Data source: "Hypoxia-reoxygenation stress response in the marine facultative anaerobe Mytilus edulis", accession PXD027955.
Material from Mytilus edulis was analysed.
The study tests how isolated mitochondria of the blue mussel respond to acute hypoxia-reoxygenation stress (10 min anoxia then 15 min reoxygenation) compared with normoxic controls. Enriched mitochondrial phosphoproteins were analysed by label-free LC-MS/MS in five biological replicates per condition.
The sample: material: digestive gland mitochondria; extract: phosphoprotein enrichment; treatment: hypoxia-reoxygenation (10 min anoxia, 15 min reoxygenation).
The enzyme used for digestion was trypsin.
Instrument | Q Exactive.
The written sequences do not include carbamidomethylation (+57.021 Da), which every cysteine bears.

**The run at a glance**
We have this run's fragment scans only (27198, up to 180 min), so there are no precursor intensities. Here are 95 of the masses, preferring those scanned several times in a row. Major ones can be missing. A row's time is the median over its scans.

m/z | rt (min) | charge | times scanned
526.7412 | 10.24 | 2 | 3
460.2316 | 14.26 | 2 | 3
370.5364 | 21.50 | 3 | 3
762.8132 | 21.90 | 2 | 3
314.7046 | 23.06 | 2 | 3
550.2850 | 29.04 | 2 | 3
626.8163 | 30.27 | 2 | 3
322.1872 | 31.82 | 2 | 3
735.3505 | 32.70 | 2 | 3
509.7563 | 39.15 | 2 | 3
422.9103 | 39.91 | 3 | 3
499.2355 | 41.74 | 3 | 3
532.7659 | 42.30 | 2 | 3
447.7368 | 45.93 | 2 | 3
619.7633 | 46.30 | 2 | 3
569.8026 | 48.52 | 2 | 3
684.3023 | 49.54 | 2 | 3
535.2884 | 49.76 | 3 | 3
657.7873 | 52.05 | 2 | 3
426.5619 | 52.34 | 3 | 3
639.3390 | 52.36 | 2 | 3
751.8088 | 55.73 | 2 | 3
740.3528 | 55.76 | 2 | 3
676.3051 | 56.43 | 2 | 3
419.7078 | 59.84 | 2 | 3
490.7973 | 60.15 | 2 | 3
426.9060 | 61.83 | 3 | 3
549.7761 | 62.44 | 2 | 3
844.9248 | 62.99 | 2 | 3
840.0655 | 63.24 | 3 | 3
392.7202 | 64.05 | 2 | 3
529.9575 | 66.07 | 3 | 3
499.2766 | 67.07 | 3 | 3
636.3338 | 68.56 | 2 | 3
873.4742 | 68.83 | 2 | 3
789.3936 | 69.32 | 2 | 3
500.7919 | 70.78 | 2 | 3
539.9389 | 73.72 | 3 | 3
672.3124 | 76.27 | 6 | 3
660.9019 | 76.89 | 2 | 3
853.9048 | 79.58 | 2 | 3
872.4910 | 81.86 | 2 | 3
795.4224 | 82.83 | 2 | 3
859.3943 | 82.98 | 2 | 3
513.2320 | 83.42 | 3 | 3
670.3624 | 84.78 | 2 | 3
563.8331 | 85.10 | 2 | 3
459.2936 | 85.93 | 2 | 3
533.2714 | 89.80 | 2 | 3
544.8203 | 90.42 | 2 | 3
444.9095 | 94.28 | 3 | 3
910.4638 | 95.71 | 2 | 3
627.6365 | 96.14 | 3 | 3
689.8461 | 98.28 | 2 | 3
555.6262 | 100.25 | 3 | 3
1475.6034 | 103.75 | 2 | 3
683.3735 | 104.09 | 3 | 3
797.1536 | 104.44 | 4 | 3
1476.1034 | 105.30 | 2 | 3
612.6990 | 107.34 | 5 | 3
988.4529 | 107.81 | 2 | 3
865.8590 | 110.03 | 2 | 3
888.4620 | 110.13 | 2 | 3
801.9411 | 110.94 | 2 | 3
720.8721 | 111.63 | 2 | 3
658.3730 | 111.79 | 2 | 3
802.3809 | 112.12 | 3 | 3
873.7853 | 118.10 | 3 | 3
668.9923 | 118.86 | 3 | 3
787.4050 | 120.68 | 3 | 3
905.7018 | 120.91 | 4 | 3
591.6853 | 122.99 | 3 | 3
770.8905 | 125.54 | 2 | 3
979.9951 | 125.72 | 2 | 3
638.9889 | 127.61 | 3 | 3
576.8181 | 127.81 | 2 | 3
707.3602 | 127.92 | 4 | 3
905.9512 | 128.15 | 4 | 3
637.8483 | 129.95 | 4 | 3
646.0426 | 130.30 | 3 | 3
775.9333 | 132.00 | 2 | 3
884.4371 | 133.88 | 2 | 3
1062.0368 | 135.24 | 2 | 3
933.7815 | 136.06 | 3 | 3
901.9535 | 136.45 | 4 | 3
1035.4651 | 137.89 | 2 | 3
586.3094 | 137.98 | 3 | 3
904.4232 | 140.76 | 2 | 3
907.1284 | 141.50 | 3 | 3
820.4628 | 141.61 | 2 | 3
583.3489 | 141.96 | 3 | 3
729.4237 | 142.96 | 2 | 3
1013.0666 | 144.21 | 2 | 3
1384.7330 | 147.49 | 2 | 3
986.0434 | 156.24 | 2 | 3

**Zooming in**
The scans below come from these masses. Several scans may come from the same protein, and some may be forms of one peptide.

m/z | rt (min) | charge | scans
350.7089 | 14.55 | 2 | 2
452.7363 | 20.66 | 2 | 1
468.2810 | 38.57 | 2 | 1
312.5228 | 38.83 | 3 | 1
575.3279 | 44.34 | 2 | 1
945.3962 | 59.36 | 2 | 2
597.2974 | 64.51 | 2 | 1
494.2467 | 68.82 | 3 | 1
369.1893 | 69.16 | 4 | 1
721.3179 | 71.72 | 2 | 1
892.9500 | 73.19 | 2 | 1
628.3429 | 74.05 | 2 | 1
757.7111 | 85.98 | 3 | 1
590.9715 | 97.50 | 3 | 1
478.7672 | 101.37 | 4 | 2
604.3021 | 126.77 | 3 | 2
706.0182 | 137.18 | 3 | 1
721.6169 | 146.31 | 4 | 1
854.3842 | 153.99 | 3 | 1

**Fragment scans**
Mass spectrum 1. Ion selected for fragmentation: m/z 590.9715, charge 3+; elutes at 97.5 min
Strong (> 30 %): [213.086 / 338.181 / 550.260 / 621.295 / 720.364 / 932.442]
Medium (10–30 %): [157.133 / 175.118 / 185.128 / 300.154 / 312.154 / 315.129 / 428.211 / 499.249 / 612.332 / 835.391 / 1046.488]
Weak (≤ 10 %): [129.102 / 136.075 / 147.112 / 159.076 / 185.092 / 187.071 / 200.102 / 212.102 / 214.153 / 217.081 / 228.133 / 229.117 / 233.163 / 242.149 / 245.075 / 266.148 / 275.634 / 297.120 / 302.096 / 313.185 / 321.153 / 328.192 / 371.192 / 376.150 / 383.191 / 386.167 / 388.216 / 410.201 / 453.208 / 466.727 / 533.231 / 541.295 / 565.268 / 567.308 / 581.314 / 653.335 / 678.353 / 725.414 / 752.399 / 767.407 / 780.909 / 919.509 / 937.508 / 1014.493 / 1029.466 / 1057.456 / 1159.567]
Proposed sequence: AIDAQILNPDVAPDYR (high)
Peak identities:
- 338.181: y2
- 932.442: y8
- 720.364: y6
- 550.260: y4
- 621.295: y5
- 213.086: internal PD
- 157.133: a2
- 315.129: internal DAQ
- 499.249: b5
- 835.391: y7
- 300.154: b3
- 612.332: b6
- 428.211: internal IDAQ
- 185.128: b2
- 1046.488: y9
- 312.154: internal PDV
- 175.118: y1
- 136.075: imm(Y)
- 533.231: y4-NH3
- 371.192: b4
- 187.071: internal DA
- 200.102: internal AQ
- 275.634: y4²⁺
- 383.191: internal PDVA
- 1159.567: y10
- 321.153: y2-NH3
- 185.092: internal PD-CO
- 159.076: internal DA-CO
- 228.133: internal LN
- 466.727: y8²⁺
- 453.208: y3
- 725.414: b7
- 214.153: internal QI-CO
- 313.185: internal AQI
- 242.149: internal QI
- 212.102: internal NP
- 229.117: internal ID
- 376.150: internal PDY
- 1029.466: y9-NH3

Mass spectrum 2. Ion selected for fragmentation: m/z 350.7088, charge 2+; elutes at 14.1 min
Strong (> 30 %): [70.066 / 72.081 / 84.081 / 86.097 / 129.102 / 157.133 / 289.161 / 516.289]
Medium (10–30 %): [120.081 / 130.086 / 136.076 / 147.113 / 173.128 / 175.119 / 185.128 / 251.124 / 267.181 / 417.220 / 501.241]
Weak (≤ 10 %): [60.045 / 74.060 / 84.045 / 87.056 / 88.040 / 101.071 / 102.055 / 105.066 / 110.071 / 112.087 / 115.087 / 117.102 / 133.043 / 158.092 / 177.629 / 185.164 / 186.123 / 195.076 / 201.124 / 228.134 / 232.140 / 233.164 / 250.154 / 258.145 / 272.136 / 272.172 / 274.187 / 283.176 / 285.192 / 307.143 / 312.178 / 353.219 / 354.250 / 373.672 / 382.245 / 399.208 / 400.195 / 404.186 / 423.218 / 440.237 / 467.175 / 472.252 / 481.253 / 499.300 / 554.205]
Proposed sequence: ALVQGGR (fairly high)
Peak identities:
- 86.097: imm(L/I)
- 72.081: imm(V)
- 157.133: a2
- 516.289: y5
- 289.161: y3
- 417.220: y4
- 185.128: b2
- 175.119: y1
- 84.045: imm(Q-NH3)
- 400.195: y4-NH3
- 158.092: y1-NH3
- 112.087: imm(R-NH3)
- 228.134: internal VQ
- 101.071: imm(Q)
- 399.208: y4-H2O
- 232.140: y2
- 272.136: y3-NH3

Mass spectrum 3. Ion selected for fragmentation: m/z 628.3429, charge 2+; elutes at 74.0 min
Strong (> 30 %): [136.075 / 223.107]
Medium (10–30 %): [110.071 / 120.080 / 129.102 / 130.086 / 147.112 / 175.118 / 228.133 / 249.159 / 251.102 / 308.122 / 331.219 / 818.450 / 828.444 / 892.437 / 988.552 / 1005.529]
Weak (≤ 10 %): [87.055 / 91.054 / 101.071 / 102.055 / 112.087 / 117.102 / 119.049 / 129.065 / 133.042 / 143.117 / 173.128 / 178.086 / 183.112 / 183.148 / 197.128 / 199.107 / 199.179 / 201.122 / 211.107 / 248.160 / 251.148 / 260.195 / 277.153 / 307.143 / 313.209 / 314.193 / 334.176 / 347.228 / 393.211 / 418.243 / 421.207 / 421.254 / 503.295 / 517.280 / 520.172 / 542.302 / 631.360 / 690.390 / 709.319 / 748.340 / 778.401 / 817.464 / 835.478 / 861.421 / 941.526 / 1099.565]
Proposed sequence: SYGIYIIDRR (high)
Peak identities:
- 223.107: a2
- 136.075: imm(Y)
- 175.118: y1
- 251.102: b2
- 308.122: b3
- 331.219: y2
- 818.450: y6-NH3
- 249.159: internal IY-CO
- 988.552: y8-NH3
- 277.153: internal IY
- 112.087: imm(R-NH3)
- 313.209: y2-H2O
- 393.211: a4
- 817.464: y6-H2O
- 421.207: b4
- 503.295: y8²⁺
- 314.193: y2-NH3
- 418.243: y6²⁺
- 542.302: y4-NH3
- 334.176: internal YGI
- 835.478: y6

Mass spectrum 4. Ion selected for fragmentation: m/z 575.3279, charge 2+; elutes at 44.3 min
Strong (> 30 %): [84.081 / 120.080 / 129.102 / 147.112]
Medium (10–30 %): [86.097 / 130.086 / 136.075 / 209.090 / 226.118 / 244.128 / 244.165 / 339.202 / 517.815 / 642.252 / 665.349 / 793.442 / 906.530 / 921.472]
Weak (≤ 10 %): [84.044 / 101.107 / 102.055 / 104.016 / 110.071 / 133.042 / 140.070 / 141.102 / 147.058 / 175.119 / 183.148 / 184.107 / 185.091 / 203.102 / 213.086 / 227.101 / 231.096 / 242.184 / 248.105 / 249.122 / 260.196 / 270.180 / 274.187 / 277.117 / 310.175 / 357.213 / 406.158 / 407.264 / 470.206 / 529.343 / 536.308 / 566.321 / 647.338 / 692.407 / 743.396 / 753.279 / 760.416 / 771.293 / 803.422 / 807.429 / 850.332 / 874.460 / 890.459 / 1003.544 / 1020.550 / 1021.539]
Proposed sequence: no confident match

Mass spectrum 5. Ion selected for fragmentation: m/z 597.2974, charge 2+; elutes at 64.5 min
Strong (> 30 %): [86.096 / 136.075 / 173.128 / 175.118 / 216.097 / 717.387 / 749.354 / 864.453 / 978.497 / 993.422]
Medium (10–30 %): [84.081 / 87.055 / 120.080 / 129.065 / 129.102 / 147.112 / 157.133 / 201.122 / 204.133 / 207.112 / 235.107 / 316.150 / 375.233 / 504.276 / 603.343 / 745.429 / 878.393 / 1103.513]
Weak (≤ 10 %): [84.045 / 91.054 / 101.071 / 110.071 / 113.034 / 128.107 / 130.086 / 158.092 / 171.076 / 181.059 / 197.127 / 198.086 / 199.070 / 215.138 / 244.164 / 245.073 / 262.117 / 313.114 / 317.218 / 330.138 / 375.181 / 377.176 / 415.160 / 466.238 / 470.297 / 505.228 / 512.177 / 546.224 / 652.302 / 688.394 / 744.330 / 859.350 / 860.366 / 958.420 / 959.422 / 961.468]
Proposed sequence: TNNFNVESLR (high)
Peak identities:
- 86.096: imm(L/I)
- 717.387: y6
- 175.118: y1
- 216.097: b2
- 978.497: y8
- 864.453: y7
- 504.276: y4
- 603.343: y5
- 120.080: imm(F)
- 87.055: imm(N)
- 316.150: internal VES
- 375.233: y3
- 84.045: imm(E-H2O)
- 199.070: b2-NH3
- 313.114: b3-NH3
- 961.468: y8-NH3
- 330.138: b3
- 198.086: b2-H2O
- 158.092: y1-NH3

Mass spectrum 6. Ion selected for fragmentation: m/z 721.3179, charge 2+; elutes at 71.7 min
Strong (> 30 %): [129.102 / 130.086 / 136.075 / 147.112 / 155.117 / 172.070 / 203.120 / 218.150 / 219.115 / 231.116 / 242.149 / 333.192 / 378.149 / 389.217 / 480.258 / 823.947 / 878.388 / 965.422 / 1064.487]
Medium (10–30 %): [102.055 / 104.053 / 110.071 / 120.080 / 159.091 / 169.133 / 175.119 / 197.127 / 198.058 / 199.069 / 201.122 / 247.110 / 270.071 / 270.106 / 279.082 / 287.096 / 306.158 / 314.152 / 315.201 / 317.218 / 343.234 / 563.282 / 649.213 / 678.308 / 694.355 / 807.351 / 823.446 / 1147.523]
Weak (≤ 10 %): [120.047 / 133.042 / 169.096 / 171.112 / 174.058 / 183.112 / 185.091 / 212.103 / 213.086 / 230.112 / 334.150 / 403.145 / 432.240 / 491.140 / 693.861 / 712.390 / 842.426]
Proposed sequence: VMM[Oxidation]VSAEDMDVAK (medium) / VM[Oxidation]MVSAEDMDVAK (very low)
Localization is not certain.
Peak identities under the best match:
- 965.422: y9
- 129.102: y1-H2O
- 147.112: y1
- 378.149: b3
- 203.120: a2
- 1064.487: y10
- 130.086: y1-NH3
- 218.150: y2
- 231.116: b2
- 878.388: y8
- 563.282: y5
- 678.308: y6
- 807.351: y7
- 1147.523: y11-CH4SO
- 104.053: imm(M)
- 317.218: y3
- 201.122: y2-NH3
- 314.152: b3-CH4SO
- 102.055: imm(E)
- 432.240: y4
- 403.145: internal SAED
- 491.140: internal EDMD

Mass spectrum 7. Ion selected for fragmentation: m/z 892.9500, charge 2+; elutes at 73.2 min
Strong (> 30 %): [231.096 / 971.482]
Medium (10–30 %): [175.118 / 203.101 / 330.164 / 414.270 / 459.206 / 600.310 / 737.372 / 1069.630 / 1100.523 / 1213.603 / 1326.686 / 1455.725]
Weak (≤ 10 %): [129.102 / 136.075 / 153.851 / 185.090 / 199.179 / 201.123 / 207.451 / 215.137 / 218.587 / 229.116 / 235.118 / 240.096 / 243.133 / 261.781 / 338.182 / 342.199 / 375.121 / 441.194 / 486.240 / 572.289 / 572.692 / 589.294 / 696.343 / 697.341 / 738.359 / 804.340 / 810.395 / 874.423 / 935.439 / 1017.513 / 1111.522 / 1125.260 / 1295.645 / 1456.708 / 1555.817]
Proposed sequence: TEVELLEPHHYVYR (high)
Peak identities:
- 971.482: y7
- 231.096: b2
- 1100.523: y8
- 1213.603: y9
- 737.372: y5
- 600.310: y4
- 330.164: b3
- 1326.686: y10
- 459.206: b4
- 203.101: a2
- 175.118: y1
- 1455.725: y11
- 486.240: y7²⁺
- 229.116: internal EV
- 441.194: b4-H2O
- 572.289: b5
- 136.075: imm(Y)
- 235.118: internal PH
- 874.423: y6
- 243.133: internal EL
- 342.199: internal VEL
- 338.182: y2
- 201.123: internal EV-CO
- 215.137: internal EL-CO

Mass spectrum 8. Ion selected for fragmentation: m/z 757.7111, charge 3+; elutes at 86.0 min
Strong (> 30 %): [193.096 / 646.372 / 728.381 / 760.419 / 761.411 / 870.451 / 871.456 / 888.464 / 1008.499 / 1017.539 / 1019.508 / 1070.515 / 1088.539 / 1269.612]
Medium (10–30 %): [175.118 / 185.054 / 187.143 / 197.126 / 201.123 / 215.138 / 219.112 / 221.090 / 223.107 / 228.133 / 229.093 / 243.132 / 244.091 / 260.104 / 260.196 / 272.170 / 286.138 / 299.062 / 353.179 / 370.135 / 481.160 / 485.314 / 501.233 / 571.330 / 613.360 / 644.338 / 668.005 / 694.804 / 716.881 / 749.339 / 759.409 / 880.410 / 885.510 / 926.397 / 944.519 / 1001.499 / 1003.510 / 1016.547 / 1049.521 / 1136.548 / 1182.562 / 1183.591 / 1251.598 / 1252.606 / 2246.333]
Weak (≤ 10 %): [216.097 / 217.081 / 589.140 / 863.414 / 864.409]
Proposed sequence: KIATAQDCLSYMQNGSELIK isolated at M+1 (high)
Peak identities:
- 760.419: y7
- 888.464: y8
- 1019.508: y9
- 871.456: y8-NH3
- 1070.515: b10-H2O
- 1269.612: y11
- 728.381: b7
- 646.372: y6
- 1088.539: b10
- 870.451: y8-H2O
- 1182.562: y10
- 485.314: b5
- 1252.606: y11-NH3
- 1001.499: b9
- 1251.598: b11
- 201.123: internal LS
- 243.132: internal EL
- 613.360: b6
- 244.091: internal QD
- 260.196: y2
- 215.138: internal EL-CO
- 187.143: y3²⁺
- 260.104: internal MQ
- 216.097: internal QD-CO
- 217.081: internal SE

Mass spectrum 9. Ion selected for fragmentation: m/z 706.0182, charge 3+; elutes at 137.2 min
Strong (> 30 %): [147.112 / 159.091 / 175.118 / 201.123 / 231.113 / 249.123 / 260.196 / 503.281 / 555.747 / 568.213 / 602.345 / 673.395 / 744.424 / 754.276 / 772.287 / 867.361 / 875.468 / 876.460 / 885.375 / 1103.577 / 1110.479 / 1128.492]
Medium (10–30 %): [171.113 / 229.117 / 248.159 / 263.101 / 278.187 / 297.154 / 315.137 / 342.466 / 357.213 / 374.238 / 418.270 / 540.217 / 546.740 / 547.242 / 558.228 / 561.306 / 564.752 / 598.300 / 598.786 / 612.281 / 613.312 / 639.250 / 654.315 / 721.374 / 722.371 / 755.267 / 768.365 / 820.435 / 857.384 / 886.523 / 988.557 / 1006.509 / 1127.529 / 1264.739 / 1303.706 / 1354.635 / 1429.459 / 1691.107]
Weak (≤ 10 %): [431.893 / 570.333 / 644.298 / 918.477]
Proposed sequence: EFGDHADLKDIMAAVENIK (high)
Peak identities:
- 744.424: y7
- 754.276: b7-H2O
- 875.468: y8
- 201.123: internal DL-CO
- 673.395: y6
- 249.123: a2
- 555.747: b10-H2O²⁺
- 867.361: b8-H2O
- 885.375: b8
- 772.287: b7
- 568.213: b5-H2O
- 503.281: y4
- 1103.577: y10
- 1128.492: b10
- 260.196: y2
- 1110.479: b10-H2O
- 602.345: y5
- 147.112: y1
- 374.238: y3
- 612.281: b11-H2O²⁺
- 564.752: b10²⁺
- 357.213: y3-NH3
- 229.117: internal DL
- 988.557: y9
- 639.250: b6-H2O
- 171.113: internal AV

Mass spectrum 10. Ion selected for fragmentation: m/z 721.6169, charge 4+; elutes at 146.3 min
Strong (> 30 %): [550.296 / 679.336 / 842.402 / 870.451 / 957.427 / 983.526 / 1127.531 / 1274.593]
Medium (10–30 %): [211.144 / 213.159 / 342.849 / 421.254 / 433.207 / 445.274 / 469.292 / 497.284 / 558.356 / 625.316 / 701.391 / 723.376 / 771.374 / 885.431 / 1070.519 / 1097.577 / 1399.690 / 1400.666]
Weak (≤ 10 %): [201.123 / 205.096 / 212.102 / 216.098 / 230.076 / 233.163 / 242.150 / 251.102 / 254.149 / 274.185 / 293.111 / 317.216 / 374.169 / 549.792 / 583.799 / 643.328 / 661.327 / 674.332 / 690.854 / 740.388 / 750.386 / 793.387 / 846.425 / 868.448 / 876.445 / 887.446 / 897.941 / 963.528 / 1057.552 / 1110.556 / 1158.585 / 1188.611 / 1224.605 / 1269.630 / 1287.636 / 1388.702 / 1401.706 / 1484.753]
Proposed sequence: VIFHPEFLNSTNPLFGLDYEEFVR (high)
Peak identities:
- 1274.593: y10
- 842.402: y6
- 1127.531: y9
- 957.427: y7
- 679.336: y5
- 550.296: y4
- 870.451: b7
- 983.526: b8
- 1097.577: b9
- 421.254: y3
- 1399.690: b12
- 1070.519: y8
- 497.284: b4
- 433.207: internal FGLD
- 213.159: b2
- 723.376: b6
- 469.292: a4
- 885.431: y15-NH3²⁺
- 211.144: internal PL
- 205.096: internal FG
- 212.102: internal NP
- 216.098: internal TN
- 1158.585: b20-H2O²⁺
- 274.185: y2
- 1484.753: y12
- 374.169: internal PEF
- 661.327: y5-H2O
- 293.111: internal YE
- 643.328: b11²⁺
- 583.799: b10-H2O²⁺

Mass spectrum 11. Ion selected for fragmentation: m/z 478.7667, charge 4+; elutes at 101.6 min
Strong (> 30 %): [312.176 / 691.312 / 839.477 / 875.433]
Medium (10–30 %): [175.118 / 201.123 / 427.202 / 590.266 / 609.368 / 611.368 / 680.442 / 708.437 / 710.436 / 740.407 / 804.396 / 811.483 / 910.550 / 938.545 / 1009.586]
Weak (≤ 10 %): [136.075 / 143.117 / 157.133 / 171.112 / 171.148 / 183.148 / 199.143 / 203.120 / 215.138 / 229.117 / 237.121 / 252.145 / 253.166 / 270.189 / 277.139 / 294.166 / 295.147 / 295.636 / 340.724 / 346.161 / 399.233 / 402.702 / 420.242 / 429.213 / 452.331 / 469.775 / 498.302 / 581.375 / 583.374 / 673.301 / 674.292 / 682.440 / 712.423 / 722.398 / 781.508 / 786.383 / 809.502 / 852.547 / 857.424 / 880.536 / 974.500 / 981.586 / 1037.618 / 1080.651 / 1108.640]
Proposed sequence: VEIRPIMVVALTYDHR (high)
Peak identities:
- 312.176: y2
- 691.312: y5
- 839.477: b7
- 875.433: y7
- 938.545: b8
- 590.266: y4
- 804.396: y6
- 811.483: a7
- 175.118: y1
- 611.368: b11²⁺
- 708.437: b6
- 201.123: a2
- 910.550: a8
- 680.442: a6
- 427.202: y3
- 974.500: y8
- 229.117: b2
- 498.302: b4
- 136.075: imm(Y)
- 857.424: y7-H2O
- 294.166: y2-H2O
- 171.148: internal VV-CO
- 469.775: b8²⁺
- 402.702: y6²⁺
- 295.147: y2-NH3
- 399.233: internal EIR
- 1108.640: b10
- 346.161: y5²⁺
- 786.383: y6-H2O
- 420.242: b7²⁺
- 1037.618: b9
- 143.117: internal VA-CO
- 171.112: internal VA
- 673.301: y5-H2O
- 199.143: internal VV
- 429.213: y7-H2O²⁺
- 215.138: internal LT
- 674.292: y5-NH3
- 295.636: y4²⁺
- 1080.651: a10

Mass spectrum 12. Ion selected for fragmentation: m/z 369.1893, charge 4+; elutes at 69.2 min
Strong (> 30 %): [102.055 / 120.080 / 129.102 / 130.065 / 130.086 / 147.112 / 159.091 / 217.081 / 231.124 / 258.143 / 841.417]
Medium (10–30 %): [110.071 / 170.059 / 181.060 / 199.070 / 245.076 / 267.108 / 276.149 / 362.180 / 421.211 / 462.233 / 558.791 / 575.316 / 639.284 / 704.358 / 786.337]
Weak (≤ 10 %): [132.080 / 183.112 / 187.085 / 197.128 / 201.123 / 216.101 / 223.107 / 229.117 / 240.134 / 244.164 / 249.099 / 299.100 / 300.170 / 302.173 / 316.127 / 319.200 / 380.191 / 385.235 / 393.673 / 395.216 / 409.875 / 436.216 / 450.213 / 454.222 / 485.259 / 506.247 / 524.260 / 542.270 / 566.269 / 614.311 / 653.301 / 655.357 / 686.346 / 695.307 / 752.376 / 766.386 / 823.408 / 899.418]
Proposed sequence: LDEFKHELWEK (high)
Peak identities:
- 129.102: y1-H2O
- 159.091: imm(W)
- 217.081: internal DE-CO
- 120.080: imm(F)
- 130.086: y1-NH3
- 102.055: imm(E)
- 147.112: y1
- 841.417: y6
- 258.143: y2-H2O
- 462.233: y3
- 110.071: imm(H)
- 245.076: internal DE
- 421.211: y6²⁺
- 575.316: y4
- 704.358: y5
- 267.108: internal HE
- 558.791: y8²⁺
- 362.180: internal HEL-H2O
- 380.191: internal HEL
- 201.123: a2
- 899.418: b7
- 316.127: internal WE
- 823.408: y6-H2O
- 485.259: y7²⁺
- 229.117: b2
- 542.270: internal EFKH
- 614.311: y9-H2O²⁺
- 566.269: internal HELW
- 686.346: y5-H2O
- 223.107: y3-NH3²⁺
- 450.213: b7²⁺
- 454.222: y10³⁺
- 752.376: b6-H2O
- 249.099: internal HE-H2O
- 300.170: internal LW

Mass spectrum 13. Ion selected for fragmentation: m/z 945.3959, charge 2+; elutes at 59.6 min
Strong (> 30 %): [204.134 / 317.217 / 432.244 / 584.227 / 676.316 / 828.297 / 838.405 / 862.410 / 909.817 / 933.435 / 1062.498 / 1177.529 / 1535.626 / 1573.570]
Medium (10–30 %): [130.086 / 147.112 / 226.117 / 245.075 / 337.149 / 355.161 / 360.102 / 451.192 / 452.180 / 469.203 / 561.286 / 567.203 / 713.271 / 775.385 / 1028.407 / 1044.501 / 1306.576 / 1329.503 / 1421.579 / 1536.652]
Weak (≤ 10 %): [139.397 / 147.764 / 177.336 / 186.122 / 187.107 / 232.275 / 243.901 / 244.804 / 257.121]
Proposed sequence: none found

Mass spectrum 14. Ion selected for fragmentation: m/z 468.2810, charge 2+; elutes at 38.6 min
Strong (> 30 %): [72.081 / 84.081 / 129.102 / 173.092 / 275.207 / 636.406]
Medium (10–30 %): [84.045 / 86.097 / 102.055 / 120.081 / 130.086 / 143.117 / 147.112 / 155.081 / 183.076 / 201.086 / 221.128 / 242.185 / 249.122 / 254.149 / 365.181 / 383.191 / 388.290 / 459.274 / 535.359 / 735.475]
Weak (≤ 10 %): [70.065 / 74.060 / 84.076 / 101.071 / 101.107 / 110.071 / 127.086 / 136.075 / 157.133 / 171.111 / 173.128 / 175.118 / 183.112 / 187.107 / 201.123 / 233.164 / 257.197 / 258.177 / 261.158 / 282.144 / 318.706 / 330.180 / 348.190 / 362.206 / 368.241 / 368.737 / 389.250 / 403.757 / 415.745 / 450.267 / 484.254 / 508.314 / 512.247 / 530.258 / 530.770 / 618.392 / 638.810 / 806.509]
Proposed sequence: EAVTFLKK (high)
Peak identities:
- 72.081: imm(V)
- 129.102: y1-H2O
- 636.406: y5
- 84.081: imm(K-NH3)
- 275.207: y2
- 173.092: a2
- 535.359: y4
- 201.086: b2
- 242.185: internal LK
- 249.122: internal TF
- 147.112: y1
- 86.097: imm(L/I)
- 388.290: y3
- 130.086: y1-NH3
- 183.076: b2-H2O
- 735.475: y6
- 120.081: imm(F)
- 459.274: precursor-H2O²⁺
- 102.055: a1
- 383.191: b4-H2O
- 84.045: imm(E-H2O)
- 221.128: internal TF-CO
- 143.117: internal AV-CO
- 74.060: imm(T)
- 201.123: internal VT
- 330.180: internal VTF-H2O
- 257.197: y2-H2O
- 318.706: y5²⁺
- 173.128: internal VT-CO
- 362.206: internal TFL
- 282.144: b3-H2O
- 258.177: y2-NH3
- 348.190: internal VTF
- 183.112: internal VT-H2O
- 233.164: internal FL-CO
- 368.241: y6²⁺
- 806.509: y7
- 101.107: imm(K)
- 171.111: internal AV
- 389.250: internal FLK
- 618.392: y5-H2O
- 261.158: internal FL
- 403.757: y7²⁺
- 530.258: b5-H2O

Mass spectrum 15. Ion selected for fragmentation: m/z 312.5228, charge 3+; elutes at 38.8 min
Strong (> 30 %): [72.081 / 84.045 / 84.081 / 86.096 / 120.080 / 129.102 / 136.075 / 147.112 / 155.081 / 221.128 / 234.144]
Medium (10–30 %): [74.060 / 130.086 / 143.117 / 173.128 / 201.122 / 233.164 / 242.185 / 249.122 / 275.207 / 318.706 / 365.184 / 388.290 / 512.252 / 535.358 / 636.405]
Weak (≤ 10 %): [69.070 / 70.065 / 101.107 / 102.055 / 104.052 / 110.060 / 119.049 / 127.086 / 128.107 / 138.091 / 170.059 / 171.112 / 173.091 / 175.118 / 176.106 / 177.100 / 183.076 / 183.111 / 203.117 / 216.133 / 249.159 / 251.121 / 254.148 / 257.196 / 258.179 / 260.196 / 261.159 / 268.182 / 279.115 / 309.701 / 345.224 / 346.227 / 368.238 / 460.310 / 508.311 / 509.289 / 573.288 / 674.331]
The same neutral mass as scan 14, at another charge and at about the same time. Recurring here: scan 14's y1, y2, y3, y4, y5, y5²⁺ and y6²⁺.
Proposed sequence: EAVTFLKK (high)
Peak identities:
- 72.081: imm(V)
- 86.096: imm(L/I)
- 129.102: y1-H2O
- 120.080: imm(F)
- 84.045: imm(E-H2O)
- 147.112: y1
- 221.128: internal TF-CO
- 84.081: imm(K-NH3)
- 388.290: y3
- 636.405: y5
- 74.060: y1²⁺
- 143.117: internal AV-CO
- 275.207: y2
- 535.358: y4
- 233.164: internal FL-CO
- 242.185: internal LK
- 130.086: y1-NH3
- 249.122: internal TF
- 318.706: y5²⁺
- 173.128: internal VT-CO
- 201.122: internal VT
- 183.076: b2-H2O
- 268.182: y4²⁺
- 102.055: a1
- 257.196: y2-H2O
- 171.112: internal AV
- 261.159: internal FL
- 309.701: y5-H2O²⁺
- 173.091: a2
- 101.107: imm(K)
- 368.238: y6²⁺
- 258.179: y2-NH3
- 183.111: internal VT-H2O

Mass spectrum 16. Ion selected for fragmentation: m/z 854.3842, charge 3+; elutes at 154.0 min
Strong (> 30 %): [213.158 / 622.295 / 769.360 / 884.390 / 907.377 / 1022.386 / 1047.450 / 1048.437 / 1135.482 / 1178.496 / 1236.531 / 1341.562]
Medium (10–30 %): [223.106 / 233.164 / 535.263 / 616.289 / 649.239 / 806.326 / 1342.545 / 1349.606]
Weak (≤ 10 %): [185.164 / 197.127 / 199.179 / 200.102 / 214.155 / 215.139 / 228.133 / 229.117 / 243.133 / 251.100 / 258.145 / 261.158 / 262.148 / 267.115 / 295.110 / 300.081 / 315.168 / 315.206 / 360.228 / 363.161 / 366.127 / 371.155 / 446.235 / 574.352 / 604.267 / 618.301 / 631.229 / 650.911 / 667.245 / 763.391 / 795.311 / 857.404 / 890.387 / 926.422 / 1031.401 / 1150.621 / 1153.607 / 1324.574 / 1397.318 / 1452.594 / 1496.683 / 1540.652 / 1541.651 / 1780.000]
Proposed sequence: SYDDSVQLLAQYMYDFSCLSR (high)
Peak identities:
- 1047.450: y8
- 884.390: y7
- 769.360: y6
- 1178.496: y9
- 1341.562: y10
- 622.295: y5
- 223.106: a2
- 535.263: y4
- 649.239: b6-H2O
- 1541.651: y12 13C
- 1540.652: y12
- 890.387: b8-H2O
- 267.115: internal YM-CO
- 251.100: b2
- 1496.683: b13-H2O
- 200.102: internal AQ
- 228.133: internal VQ
- 1452.594: y11-NH3
- 795.311: b7
- 667.245: b6
- 366.127: b3
- 262.148: y2
- 295.110: internal YM

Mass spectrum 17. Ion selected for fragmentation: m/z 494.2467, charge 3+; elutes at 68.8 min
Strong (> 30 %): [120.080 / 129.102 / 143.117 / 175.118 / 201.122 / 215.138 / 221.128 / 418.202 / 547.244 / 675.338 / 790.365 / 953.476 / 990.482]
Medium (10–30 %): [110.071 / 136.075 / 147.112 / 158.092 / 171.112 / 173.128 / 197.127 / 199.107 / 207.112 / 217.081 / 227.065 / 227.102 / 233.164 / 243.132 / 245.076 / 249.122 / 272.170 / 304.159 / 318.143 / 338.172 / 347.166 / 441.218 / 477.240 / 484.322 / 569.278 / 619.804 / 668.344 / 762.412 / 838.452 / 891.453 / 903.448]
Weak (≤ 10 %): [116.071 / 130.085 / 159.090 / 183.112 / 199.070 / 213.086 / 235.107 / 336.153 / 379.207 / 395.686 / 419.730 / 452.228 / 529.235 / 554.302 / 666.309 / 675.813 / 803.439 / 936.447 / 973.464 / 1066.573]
Proposed sequence: LETFSLDKEAGDR (high)
Peak identities:
- 120.080: imm(F)
- 215.138: a2
- 221.128: internal TF-CO
- 175.118: y1
- 990.482: y9
- 790.365: y7
- 675.338: y6
- 547.244: y5
- 418.202: y4
- 201.122: internal SL
- 243.132: b2
- 903.448: y8
- 249.122: internal TF
- 619.804: y11²⁺
- 173.128: internal SL-CO
- 207.112: internal FS-CO
- 569.278: y10²⁺
- 318.143: internal TFS-H2O
- 338.172: y6²⁺
- 347.166: y3
- 158.092: y1-NH3
- 452.228: y8²⁺
- 336.153: internal TFS
- 183.112: internal SL-H2O
- 395.686: y7²⁺
- 235.107: internal FS
- 529.235: y5-H2O
- 675.813: y12-NH3²⁺

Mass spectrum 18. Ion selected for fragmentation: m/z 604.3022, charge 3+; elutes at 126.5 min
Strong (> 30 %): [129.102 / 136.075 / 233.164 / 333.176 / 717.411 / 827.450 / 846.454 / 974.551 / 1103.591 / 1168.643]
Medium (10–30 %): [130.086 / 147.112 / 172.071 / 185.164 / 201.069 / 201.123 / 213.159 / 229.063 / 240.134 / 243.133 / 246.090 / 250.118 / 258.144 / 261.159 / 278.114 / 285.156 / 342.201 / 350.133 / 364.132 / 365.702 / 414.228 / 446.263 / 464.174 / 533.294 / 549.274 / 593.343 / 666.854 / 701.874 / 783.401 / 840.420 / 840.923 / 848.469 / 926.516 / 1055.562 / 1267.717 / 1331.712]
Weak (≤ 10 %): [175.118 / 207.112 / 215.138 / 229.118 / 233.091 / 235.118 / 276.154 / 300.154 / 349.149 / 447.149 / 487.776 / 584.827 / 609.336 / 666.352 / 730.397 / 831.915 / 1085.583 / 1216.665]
Proposed sequence: MNYADIEKEIASLGEK (high)
Peak identities:
- 846.454: y8
- 717.411: y7
- 136.075: imm(Y)
- 129.102: y1-H2O
- 974.551: y9
- 1103.591: y10
- 333.176: y3
- 246.090: b2
- 533.294: y5
- 350.133: internal YAD
- 446.263: y4
- 147.112: y1
- 258.144: y2-H2O
- 701.874: y13²⁺
- 783.401: y14²⁺
- 840.923: y15²⁺ 13C
- 229.063: b2-NH3
- 666.854: y12²⁺ 13C
- 840.420: y15²⁺
- 130.086: y1-NH3
- 464.174: internal NYAD
- 1331.712: y12
- 1085.583: y10-H2O
- 1216.665: y11
- 487.776: y9²⁺
- 666.352: y12²⁺
- 831.915: y15-NH3²⁺
- 349.149: internal NYA
- 300.154: internal ADI
- 276.154: y2

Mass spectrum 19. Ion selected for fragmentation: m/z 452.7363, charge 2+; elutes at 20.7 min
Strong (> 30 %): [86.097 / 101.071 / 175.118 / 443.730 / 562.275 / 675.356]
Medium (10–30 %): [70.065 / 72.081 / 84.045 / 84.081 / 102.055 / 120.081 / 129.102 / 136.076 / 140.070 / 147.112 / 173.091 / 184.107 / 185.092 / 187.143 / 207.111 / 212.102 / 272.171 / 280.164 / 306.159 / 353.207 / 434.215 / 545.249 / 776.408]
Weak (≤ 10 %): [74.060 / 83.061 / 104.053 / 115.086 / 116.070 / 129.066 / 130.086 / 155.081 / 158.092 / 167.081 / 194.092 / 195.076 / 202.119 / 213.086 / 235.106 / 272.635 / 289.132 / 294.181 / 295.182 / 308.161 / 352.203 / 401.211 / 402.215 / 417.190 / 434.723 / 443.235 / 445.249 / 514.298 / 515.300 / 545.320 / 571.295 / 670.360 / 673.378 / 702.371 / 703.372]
Proposed sequence: QTIQQMR (high)
Peak identities:
- 86.097: imm(L/I)
- 562.275: y4
- 175.118: y1
- 675.356: y5
- 101.071: a1
- 443.730: precursor-H2O²⁺
- 84.045: imm(Q-NH3)
- 434.215: y3
- 545.249: y4-NH3
- 212.102: b2-H2O
- 306.159: y2
- 776.408: y6
- 74.060: imm(T)
- 158.092: y1-NH3
- 104.053: imm(M)
- 213.086: b2-NH3
- 289.132: y2-NH3
- 417.190: y3-NH3
- 202.119: a2

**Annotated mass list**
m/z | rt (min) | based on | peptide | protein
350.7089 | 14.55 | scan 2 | ALVQGGR | Annexin (A0A8S3S307)
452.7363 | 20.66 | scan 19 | QTIQQMR | Glycogen [starch] synthase (A0A8S3RBC4)
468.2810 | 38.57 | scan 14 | EAVTFLKK | Dihydrolipoyllysine-residue succinyltransferase component of 2-oxoglutarate dehydrogenase complex, mitochondrial (A0A8S3TBG8)
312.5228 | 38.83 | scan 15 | EAVTFLKK | Dihydrolipoyllysine-residue succinyltransferase component of 2-oxoglutarate dehydrogenase complex, mitochondrial (A0A8S3TBG8)
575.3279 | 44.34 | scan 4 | unlabelled | -
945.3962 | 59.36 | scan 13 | unlabelled | -
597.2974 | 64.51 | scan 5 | TNNFNVESLR | Glycogen [starch] synthase (A0A8S3RBC4)
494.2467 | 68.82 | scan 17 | LETFSLDKEAGDR | Glycogen [starch] synthase (A0A8S3RBC4)
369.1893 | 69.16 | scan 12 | LDEFKHELWEK | Glycogen [starch] synthase (A0A8S3RBC4)
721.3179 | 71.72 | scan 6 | VMM[Oxidation]VSAEDMDVAK (site uncertain) | NADH dehydrogenase [ubiquinone] 1 beta subcomplex subunit 7 (A0A8S3REY0)
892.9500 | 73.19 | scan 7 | TEVELLEPHHYVYR | Glycogen [starch] synthase (A0A8S3RBC4)
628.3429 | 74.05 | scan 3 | SYGIYIIDRR | Glycogen [starch] synthase (A0A8S3RBC4)
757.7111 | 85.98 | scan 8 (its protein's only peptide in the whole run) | KIATAQDCLSYMQNGSELIK isolated at M+1 | PLCL2 (A0A8S3VPE6) (rests on one peptide)
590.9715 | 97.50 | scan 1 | AIDAQILNPDVAPDYR | NADH dehydrogenase [ubiquinone] 1 beta subcomplex subunit 7 (A0A8S3REY0)
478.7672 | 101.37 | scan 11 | VEIRPIMVVALTYDHR | Dihydrolipoyllysine-residue succinyltransferase component of 2-oxoglutarate dehydrogenase complex, mitochondrial (A0A8S3TBG8)
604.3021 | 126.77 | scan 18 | MNYADIEKEIASLGEK | Dihydrolipoyllysine-residue succinyltransferase component of 2-oxoglutarate dehydrogenase complex, mitochondrial (A0A8S3TBG8)
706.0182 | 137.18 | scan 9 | EFGDHADLKDIMAAVENIK | Peroxiredoxin-like 2A (A0A8S3U1M0)
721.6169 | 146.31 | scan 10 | VIFHPEFLNSTNPLFGLDYEEFVR | Glycogen [starch] synthase (A0A8S3RBC4)
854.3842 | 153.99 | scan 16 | SYDDSVQLLAQYMYDFSCLSR | Glycogen [starch] synthase (A0A8S3RBC4)

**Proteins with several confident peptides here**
- Scans 1 and 6: 2 peptides of NADH dehydrogenase [ubiquinone] 1 beta subcomplex subunit 7 (MEDL_20828, A0A8S3REY0). These scans cover residues 354-369 and 388-400 of its 476 residues.
- Scans 3, 5, 7, 10, 12, 16, 17 and 19: 8 peptides of Glycogen [starch] synthase (MEDL_19582, A0A8S3RBC4). These scans cover residues 44-64, 95-105, 195-207, 343-352, 446-469, 518-527 and 530-550 of its 652 residues.
- Scans 11, 14, 15 and 18: 3 peptides of Dihydrolipoyllysine-residue succinyltransferase component of 2-oxoglutarate dehydrogenase complex, mitochondrial (MEDL_41700, A0A8S3TBG8). These scans cover residues 353-368, 425-440 and 446-453 of its 468 residues.